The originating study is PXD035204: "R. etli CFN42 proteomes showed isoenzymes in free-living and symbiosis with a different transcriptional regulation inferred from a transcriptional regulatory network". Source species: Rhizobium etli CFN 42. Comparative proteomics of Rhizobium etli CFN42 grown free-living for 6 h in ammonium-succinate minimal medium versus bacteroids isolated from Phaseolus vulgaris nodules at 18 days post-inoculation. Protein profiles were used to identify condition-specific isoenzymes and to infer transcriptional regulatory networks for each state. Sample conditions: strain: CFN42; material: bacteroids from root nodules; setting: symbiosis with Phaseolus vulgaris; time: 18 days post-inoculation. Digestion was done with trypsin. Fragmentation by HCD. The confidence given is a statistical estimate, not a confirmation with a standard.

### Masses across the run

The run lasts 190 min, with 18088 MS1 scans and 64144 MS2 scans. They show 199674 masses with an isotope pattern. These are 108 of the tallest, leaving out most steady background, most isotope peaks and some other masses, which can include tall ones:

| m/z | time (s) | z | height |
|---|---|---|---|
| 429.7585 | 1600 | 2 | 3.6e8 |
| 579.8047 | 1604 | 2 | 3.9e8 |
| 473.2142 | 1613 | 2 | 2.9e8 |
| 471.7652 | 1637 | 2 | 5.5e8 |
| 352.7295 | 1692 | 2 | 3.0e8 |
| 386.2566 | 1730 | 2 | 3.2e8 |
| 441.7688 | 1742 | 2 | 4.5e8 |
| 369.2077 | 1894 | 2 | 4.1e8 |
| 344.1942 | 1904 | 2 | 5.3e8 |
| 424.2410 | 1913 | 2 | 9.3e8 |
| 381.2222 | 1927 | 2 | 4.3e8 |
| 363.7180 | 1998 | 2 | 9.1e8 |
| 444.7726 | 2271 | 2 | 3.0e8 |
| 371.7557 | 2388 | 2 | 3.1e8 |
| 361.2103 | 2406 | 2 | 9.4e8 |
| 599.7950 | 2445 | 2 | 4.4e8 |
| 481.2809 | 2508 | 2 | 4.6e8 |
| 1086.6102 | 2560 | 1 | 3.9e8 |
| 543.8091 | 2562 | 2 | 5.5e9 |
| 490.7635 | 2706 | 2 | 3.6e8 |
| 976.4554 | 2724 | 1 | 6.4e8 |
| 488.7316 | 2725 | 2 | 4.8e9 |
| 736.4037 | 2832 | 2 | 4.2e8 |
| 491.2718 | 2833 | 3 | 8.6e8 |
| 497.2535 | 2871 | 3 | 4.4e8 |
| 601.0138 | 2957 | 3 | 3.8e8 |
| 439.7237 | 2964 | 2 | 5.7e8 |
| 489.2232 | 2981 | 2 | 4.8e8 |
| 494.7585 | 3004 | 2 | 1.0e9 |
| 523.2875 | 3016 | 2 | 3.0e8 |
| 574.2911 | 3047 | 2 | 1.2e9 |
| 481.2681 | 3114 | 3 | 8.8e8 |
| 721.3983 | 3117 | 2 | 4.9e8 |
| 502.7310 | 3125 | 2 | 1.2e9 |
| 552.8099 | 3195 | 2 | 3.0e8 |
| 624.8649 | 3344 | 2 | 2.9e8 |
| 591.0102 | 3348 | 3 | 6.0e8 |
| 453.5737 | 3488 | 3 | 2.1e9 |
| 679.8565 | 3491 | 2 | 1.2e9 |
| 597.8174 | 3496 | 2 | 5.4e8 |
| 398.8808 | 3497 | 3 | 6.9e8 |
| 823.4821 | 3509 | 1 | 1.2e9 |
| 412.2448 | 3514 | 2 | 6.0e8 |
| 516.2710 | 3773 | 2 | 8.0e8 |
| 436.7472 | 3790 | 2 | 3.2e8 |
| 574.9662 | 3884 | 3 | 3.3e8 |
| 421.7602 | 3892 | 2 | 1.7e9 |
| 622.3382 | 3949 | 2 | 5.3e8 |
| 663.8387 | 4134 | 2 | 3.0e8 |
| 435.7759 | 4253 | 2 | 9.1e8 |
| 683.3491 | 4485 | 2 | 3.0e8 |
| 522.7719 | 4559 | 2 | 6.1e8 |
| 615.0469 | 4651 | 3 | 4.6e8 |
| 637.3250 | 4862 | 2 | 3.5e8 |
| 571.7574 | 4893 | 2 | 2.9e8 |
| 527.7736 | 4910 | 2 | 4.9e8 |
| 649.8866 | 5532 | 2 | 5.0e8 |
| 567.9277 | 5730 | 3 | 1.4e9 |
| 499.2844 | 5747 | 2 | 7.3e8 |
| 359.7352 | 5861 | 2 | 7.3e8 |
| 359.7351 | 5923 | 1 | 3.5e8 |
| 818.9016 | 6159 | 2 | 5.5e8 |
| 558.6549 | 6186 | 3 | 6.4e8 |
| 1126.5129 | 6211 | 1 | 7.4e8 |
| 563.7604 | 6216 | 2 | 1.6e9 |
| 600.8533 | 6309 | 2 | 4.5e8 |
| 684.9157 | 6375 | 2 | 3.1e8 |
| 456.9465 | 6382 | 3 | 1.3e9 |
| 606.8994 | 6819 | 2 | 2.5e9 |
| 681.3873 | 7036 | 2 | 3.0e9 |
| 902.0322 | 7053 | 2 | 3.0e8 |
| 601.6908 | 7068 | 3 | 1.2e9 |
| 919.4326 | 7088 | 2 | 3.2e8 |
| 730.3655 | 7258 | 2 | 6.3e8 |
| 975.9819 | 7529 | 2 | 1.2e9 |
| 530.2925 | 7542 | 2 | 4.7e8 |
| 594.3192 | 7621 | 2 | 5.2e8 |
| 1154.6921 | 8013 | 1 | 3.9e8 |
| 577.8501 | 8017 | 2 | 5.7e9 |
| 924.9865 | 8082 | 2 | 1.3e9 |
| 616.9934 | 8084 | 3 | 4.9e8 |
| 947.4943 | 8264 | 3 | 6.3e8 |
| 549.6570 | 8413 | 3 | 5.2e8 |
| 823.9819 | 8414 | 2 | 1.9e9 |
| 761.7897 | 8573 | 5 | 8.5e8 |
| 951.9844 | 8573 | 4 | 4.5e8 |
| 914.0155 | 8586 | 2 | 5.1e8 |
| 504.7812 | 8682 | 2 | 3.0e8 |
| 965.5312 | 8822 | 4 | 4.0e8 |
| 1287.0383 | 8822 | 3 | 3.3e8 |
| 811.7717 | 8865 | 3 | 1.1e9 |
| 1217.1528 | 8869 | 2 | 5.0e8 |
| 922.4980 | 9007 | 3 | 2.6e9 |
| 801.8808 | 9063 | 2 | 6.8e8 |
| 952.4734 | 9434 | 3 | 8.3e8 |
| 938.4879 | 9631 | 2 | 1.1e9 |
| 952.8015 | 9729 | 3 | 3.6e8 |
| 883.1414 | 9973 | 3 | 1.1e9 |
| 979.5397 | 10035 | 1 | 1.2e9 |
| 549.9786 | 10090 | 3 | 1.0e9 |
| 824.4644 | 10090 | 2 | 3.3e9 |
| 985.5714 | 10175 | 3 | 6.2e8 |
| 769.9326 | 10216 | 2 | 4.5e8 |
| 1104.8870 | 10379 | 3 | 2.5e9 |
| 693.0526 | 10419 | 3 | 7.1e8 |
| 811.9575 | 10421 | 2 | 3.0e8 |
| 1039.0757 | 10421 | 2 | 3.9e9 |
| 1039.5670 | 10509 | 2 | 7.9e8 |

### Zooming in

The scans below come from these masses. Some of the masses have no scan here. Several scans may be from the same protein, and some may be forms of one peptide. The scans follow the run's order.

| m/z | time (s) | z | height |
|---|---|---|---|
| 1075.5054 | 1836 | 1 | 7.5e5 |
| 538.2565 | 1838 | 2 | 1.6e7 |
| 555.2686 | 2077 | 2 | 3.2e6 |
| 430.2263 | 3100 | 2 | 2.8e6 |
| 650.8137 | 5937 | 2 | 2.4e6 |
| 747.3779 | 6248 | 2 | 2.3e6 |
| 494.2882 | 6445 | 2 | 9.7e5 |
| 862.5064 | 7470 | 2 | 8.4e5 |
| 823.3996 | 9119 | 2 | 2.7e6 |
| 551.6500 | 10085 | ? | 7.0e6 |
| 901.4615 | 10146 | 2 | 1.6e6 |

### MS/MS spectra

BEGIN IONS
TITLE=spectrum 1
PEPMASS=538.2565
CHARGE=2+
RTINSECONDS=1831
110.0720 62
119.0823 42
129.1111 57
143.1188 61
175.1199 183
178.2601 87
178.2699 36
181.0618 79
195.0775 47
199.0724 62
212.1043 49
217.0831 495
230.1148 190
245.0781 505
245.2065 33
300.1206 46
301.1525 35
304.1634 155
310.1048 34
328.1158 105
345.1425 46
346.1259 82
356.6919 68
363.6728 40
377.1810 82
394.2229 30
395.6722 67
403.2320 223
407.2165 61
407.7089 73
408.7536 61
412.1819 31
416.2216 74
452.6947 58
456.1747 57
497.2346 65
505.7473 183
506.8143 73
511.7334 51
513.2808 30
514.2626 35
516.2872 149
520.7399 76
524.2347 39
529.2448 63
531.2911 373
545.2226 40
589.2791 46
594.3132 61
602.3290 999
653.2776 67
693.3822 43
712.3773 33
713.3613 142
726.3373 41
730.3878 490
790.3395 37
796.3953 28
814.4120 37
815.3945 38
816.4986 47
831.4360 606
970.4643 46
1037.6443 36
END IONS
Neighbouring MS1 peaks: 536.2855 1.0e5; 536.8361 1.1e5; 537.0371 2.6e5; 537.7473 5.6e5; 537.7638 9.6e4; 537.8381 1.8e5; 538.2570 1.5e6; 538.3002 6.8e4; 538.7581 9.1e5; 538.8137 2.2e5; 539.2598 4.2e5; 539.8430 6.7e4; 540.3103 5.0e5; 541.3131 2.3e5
Candidates:
#1 DETQAQVER 0.99
From: Hypothetical conserved protein (RHE_PF00051, Q2JZP1)
Marked peaks:
- y1, 175.12
- y2, 304.16
- y3, 403.23
- y4, 531.29
- y5, 602.33
- y6, 730.39
- y7, 831.44
- y7++, 416.22
- b2, 245.08
- b3, 346.13
- b5, 545.22
- y4-H2O, 513.28
- y4-NH3, 514.26
- y6-H2O, 712.38
- y6-NH3, 713.36
- y6-H2O++, 356.69
- y7-NH3, 814.41
- y7-H2O++, 407.22
- y7-NH3++, 407.71
- b3-H2O, 328.12
- b4-H2O, 456.17
- a2, 217.08
- int TQ-H2O, 212.10
- int TQ, 230.11
- int TQA, 301.15

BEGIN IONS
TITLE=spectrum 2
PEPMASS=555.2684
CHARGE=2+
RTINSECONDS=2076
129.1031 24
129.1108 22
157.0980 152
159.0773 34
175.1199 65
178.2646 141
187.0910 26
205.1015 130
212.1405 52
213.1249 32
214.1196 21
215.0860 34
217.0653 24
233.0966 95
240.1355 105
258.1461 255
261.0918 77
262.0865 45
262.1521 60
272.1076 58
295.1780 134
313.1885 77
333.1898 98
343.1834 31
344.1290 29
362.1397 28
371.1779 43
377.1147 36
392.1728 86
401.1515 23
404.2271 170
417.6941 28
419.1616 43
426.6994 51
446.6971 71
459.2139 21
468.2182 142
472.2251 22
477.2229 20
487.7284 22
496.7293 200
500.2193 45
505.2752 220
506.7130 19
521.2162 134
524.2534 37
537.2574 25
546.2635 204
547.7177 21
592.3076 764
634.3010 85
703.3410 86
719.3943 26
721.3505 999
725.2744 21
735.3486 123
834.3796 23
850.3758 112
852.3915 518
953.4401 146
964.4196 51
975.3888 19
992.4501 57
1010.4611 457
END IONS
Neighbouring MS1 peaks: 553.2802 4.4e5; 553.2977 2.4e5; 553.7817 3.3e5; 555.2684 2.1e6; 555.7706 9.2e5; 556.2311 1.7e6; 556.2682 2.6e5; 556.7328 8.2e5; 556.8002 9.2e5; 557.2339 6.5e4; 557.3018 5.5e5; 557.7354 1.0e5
Candidates:
#1 VGTMESTAASR 0.99
From: HTH-type transcriptional regulator TtuA (RHE_PF00332, Q2JYW4)
Marked peaks:
- y1, 175.12
- y2, 262.15
- y3, 333.19
- y4, 404.23
- y5, 505.28
- y6, 592.31
- y7, 721.35
- y8, 852.39
- y8++, 426.70
- y9, 953.44
- y9++, 477.22
- y10, 1010.46
- b2, 157.10
- b3, 258.15
- y7-H2O, 703.34
- y8-H2O, 834.38
- y8-H2O++, 417.69
- y9-H2O++, 468.22
- y10-H2O, 992.45
- y10-H2O++, 496.73
- b3-H2O, 240.14
- b4-H2O, 371.18
- b5-H2O, 500.22
- a2, 129.10
- p-H2O++, 546.26
- int GT, 159.08
- int TM-CO, 205.10
- int TM-H2O, 215.09
- int TM, 233.10
- int ME, 261.09
- int TME-H2O, 344.13
- int TME, 362.14
- int GTME, 419.16
Further peaks fit a co-eluting peptide: M[Oxidation]NDTIEGC[Carbamidomethyl]R, 2+, precursor 556.23. Ions: b2 262.09, b3 377.11, y3 392.17, y4 521.22, y5 634.30, y6 735.35, y7 850.38, y8 964.42

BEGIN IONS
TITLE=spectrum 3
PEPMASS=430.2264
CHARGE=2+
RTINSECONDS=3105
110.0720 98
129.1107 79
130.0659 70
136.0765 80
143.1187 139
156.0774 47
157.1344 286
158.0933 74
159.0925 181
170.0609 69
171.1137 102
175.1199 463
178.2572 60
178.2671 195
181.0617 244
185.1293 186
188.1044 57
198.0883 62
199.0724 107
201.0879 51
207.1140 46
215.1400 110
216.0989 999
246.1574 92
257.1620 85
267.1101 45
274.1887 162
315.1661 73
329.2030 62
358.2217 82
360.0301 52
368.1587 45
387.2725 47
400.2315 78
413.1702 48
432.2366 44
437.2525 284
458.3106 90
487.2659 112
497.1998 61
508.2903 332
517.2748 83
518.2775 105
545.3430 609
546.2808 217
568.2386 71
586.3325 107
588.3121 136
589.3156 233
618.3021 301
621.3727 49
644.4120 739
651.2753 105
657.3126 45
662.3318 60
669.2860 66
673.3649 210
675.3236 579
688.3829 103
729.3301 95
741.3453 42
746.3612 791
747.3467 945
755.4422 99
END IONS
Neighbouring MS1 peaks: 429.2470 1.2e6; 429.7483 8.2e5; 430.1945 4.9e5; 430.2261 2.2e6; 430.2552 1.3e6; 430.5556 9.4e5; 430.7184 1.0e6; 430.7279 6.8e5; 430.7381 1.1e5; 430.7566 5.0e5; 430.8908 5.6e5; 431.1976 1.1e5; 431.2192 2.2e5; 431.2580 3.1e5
Candidates:
#1 IAENWAR 0.99
From: HTH-type transcriptional regulator TtuA (RHE_PF00332, Q2JYW4)
Marked peaks:
- y1, 175.12
- y2, 246.16
- y3, 432.24
- y4, 546.28
- y5, 675.32
- y6, 746.36
- b2, 185.13
- y1-NH3, 158.09
- y5-H2O, 657.31
- y6-NH3, 729.33
- a2, 157.13
- immonium W, 159.09
Further peaks fit a co-eluting peptide: TEHEATLAYVR, 3+, precursor 430.56. Ions: y2 274.19, b3 368.16, y3 437.25, b4 497.20, y4 508.29, b5 568.24, y5 621.37, b6 669.29

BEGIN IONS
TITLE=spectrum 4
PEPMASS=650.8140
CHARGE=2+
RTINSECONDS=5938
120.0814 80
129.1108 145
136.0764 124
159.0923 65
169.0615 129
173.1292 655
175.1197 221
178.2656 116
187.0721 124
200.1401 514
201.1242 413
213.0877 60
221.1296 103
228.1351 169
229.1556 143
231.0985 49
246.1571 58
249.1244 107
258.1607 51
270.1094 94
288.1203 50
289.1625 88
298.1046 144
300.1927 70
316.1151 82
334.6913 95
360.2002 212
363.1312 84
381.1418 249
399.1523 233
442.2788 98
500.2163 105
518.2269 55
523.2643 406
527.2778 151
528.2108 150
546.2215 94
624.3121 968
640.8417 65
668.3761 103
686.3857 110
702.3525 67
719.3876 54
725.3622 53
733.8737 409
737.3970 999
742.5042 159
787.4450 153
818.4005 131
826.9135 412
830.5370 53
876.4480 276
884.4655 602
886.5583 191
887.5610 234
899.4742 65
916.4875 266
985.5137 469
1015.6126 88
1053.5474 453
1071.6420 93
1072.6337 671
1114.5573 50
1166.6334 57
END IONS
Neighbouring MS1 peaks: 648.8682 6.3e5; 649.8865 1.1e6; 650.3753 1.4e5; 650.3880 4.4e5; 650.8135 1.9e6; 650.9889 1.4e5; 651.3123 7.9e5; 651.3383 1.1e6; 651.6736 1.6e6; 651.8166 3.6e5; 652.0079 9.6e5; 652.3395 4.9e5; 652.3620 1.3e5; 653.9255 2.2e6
Candidates:
#1 EGETFLTYANR 0.99
From: HTH-type transcriptional regulator TtuA (RHE_PF00332, Q2JYW4)
Marked peaks:
- y1, 175.12
- y2, 289.16
- y3, 360.20
- y4, 523.26
- y5, 624.31
- y6, 737.40
- y7, 884.47
- y8, 985.51
- y9, 1114.56
- b2, 187.07
- b3, 316.12
- y6-H2O, 719.39
- b2-H2O, 169.06
- b3-H2O, 298.10
- b4-H2O, 399.15
- b5-H2O, 546.22
- a3, 288.12
- immonium F, 120.08
- immonium Y, 136.08

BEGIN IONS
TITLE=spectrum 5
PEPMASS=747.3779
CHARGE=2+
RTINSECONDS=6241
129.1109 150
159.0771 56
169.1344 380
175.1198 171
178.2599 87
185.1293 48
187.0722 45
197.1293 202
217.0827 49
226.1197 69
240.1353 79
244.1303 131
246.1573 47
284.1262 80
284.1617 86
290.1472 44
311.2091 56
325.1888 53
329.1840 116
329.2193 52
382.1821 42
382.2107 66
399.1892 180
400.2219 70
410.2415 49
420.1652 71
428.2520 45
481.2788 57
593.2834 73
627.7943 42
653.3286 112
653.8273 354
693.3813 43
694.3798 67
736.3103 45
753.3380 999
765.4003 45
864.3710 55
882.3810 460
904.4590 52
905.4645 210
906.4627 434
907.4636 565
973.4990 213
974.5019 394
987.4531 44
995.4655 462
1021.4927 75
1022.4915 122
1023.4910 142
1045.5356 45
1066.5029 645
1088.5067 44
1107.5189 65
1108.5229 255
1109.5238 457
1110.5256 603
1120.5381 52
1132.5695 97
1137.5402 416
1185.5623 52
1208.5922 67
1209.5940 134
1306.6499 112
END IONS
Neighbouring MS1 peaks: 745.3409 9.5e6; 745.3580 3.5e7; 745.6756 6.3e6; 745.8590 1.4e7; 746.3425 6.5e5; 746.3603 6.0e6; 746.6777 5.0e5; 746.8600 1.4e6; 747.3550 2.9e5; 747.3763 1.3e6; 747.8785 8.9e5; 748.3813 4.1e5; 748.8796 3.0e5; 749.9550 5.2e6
Candidates:
#1 VGSLAALEPGC[Carbamidomethyl]TYR 0.99
From: HTH-type transcriptional regulator TtuA (RHE_PF00332, Q2JYW4)
Marked peaks:
- y1, 175.12
- y6, 753.34
- y7, 882.38
- y8, 995.47
- y9, 1066.50
- y10, 1137.54
- b3, 244.13
- b5, 428.25
- y6-NH3, 736.31
- y7-H2O, 864.37
- b3-H2O, 226.12
- b5-H2O, 410.24
- b6-H2O, 481.28
- int EPG, 284.13
- int GSLA, 329.18

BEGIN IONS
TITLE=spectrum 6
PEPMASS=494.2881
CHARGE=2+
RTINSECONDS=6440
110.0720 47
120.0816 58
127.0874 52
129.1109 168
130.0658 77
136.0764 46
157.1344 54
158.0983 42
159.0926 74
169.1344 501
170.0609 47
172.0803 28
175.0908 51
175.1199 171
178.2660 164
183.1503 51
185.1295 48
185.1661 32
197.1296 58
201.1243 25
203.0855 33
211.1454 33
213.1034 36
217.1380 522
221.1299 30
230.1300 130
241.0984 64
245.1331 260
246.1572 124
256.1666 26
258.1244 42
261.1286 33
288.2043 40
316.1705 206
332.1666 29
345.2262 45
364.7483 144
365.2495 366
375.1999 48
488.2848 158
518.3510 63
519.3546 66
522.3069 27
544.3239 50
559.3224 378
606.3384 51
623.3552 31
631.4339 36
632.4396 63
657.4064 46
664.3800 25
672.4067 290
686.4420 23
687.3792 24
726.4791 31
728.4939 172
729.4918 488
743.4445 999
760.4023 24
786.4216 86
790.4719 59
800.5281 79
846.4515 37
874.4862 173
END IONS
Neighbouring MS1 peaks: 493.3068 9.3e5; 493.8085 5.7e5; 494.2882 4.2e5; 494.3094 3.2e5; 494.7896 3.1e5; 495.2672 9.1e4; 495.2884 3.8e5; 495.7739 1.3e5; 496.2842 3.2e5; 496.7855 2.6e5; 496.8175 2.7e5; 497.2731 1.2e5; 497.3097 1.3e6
Candidates:
#1 LMALALEAR 0.99
From: HTH-type transcriptional regulator TtuA (RHE_PF00332, Q2JYW4)
Marked peaks:
- y1, 175.12
- y2, 246.16
- y3, 375.20
- y4, 488.28
- y5, 559.32
- y6, 672.41
- y7, 743.44
- y8, 874.49
- b2, 245.13
- b3, 316.17
- a2, 217.14
- int AL-CO, 157.13
- int MA-CO, 175.09
- int AL, 185.13
- int MA, 203.09
- int ALA, 256.17

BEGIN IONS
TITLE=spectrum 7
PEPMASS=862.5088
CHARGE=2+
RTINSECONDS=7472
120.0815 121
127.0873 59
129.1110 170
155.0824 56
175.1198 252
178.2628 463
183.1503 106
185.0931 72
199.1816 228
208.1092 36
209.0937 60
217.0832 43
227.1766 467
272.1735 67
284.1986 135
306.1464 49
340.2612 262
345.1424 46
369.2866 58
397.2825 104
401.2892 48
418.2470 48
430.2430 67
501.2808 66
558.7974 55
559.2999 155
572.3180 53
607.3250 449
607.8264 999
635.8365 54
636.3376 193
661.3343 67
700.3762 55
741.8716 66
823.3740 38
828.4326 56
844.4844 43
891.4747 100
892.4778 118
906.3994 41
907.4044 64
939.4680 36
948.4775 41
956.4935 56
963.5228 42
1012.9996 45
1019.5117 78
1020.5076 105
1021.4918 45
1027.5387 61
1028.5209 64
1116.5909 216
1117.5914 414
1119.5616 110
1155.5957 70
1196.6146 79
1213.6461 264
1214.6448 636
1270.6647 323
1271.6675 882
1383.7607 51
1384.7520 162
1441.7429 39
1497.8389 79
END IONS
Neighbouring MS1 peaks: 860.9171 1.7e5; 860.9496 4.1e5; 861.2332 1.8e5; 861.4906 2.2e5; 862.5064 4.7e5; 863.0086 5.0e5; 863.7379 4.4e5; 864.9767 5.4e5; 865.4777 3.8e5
Candidates: unassigned

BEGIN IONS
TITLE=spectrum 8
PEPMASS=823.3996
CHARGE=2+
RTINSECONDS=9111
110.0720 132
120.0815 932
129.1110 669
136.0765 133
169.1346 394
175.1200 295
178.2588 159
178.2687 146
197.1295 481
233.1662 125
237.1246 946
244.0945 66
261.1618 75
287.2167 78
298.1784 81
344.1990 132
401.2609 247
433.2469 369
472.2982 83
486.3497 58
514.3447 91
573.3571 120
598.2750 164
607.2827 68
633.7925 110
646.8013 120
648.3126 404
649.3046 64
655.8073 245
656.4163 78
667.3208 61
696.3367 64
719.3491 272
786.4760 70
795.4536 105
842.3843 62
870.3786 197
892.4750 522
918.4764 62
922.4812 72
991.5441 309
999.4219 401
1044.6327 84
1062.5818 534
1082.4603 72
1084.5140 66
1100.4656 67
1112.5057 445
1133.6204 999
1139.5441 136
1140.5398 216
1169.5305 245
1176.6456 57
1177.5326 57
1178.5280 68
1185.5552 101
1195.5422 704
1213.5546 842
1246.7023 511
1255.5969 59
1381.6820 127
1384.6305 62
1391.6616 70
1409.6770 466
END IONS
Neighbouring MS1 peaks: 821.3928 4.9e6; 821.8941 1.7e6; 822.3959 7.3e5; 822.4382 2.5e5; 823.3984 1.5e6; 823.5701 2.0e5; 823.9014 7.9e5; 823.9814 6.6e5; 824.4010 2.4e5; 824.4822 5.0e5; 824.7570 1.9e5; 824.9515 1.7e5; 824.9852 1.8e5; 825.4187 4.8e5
Candidates:
#1 LGNEDFGHELTPVFA 0.90
From: Probable sarcosine oxidase protein (RHE_CH02858, Q2K6B0)
Marked peaks:
- y2, 237.12
- y4, 433.25
- b8, 870.38
- b9, 999.42
- b10, 1112.51
- b11, 1213.55
- b11++, 607.28
- b12++, 655.81
- b13, 1409.68
- b11-H2O, 1195.54
- b11-H2O++, 598.28
- b12-H2O++, 646.80
- b13-H2O, 1391.66
- b13-H2O++, 696.34
- a8, 842.38
- a10, 1084.51
- a11, 1185.56
- a13, 1381.68
- int PV-CO, 169.13
- int PV, 197.13
- int NE, 244.09
- int TPV, 298.18
- int PVF, 344.20
- immonium H, 110.07
- immonium F, 120.08

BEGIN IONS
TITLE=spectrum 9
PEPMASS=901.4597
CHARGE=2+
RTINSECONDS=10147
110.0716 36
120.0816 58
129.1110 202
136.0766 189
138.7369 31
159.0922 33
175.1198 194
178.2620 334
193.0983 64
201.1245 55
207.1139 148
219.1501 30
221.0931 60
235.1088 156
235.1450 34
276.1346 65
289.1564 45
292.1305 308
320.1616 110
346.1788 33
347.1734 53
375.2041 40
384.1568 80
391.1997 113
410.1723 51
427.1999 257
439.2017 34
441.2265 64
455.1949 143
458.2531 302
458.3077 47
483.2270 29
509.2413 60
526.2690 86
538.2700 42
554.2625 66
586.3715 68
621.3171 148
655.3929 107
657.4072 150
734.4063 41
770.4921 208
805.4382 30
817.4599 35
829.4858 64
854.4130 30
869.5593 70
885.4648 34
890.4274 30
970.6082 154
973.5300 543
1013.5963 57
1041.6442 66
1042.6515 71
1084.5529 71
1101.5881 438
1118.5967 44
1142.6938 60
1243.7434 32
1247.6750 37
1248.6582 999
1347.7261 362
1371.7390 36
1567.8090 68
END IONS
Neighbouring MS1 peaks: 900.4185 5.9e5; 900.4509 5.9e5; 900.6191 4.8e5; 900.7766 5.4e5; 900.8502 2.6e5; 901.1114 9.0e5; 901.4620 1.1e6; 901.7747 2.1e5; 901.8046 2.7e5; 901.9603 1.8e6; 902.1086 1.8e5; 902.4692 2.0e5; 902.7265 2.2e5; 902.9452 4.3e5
Candidates:
#1 AYGYVFQAPALYPWR 0.99
From: Probable nitrate/sulfonate ABC transporter, ATP-binding protein (RHE_CH03294, Q2K528)
Marked peaks:
- y1, 175.12
- y3, 458.25
- y4, 621.32
- y5, 734.41
- y6, 805.44
- y8, 973.53
- y9, 1101.59
- y10, 1248.66
- y11, 1347.73
- y13, 1567.81
- b2, 235.11
- b3, 292.13
- b4, 455.19
- b5, 554.26
- y3-NH3, 441.23
- y7-NH3, 885.46
- y9-NH3, 1084.55
- a2, 207.11
- a4, 427.20
- a5, 526.27
- int YG-CO, 193.10
- int YG, 221.09
- int FQ, 276.13
- int GYV, 320.16
- int FQA, 347.17
- int VFQ, 375.20
- int YGY, 384.16
- int YGYV, 483.23
- int YVFQ, 538.27
- immonium F, 120.08
- immonium Y, 136.08
- immonium W, 159.09

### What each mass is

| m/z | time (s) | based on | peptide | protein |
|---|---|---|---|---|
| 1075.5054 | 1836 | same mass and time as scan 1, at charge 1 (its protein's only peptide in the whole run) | DETQAQVER | Hypothetical conserved protein (Q2JZP1) (rests on one peptide) |
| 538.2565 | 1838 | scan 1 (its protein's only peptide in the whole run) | DETQAQVER | Hypothetical conserved protein (Q2JZP1) (rests on one peptide) |
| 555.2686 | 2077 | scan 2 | VGTMESTAASR | HTH-type transcriptional regulator TtuA (Q2JYW4) |
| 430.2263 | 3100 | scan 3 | IAENWAR | HTH-type transcriptional regulator TtuA (Q2JYW4) |
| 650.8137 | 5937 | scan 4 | EGETFLTYANR | HTH-type transcriptional regulator TtuA (Q2JYW4) |
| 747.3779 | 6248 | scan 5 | VGSLAALEPGC[Carbamidomethyl]TYR | HTH-type transcriptional regulator TtuA (Q2JYW4) |
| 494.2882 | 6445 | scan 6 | LMALALEAR | HTH-type transcriptional regulator TtuA (Q2JYW4) |
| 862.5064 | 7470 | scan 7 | unknown | - |
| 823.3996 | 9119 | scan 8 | LGNEDFGHELTPVFA | Probable sarcosine oxidase protein (Q2K6B0) |
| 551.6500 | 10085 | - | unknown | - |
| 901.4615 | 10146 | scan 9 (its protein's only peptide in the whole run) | AYGYVFQAPALYPWR | Probable nitrate/sulfonate ABC transporter, ATP-binding protein (Q2K528) (rests on one peptide) |

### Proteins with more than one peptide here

- Scans 2, 3, 4, 5 and 6: 5 peptides of HTH-type transcriptional regulator TtuA (RHE_PF00332, Q2JYW4). These scans cover residues 60-79, 93-103, 194-207 and 209-215 of its 301 residues.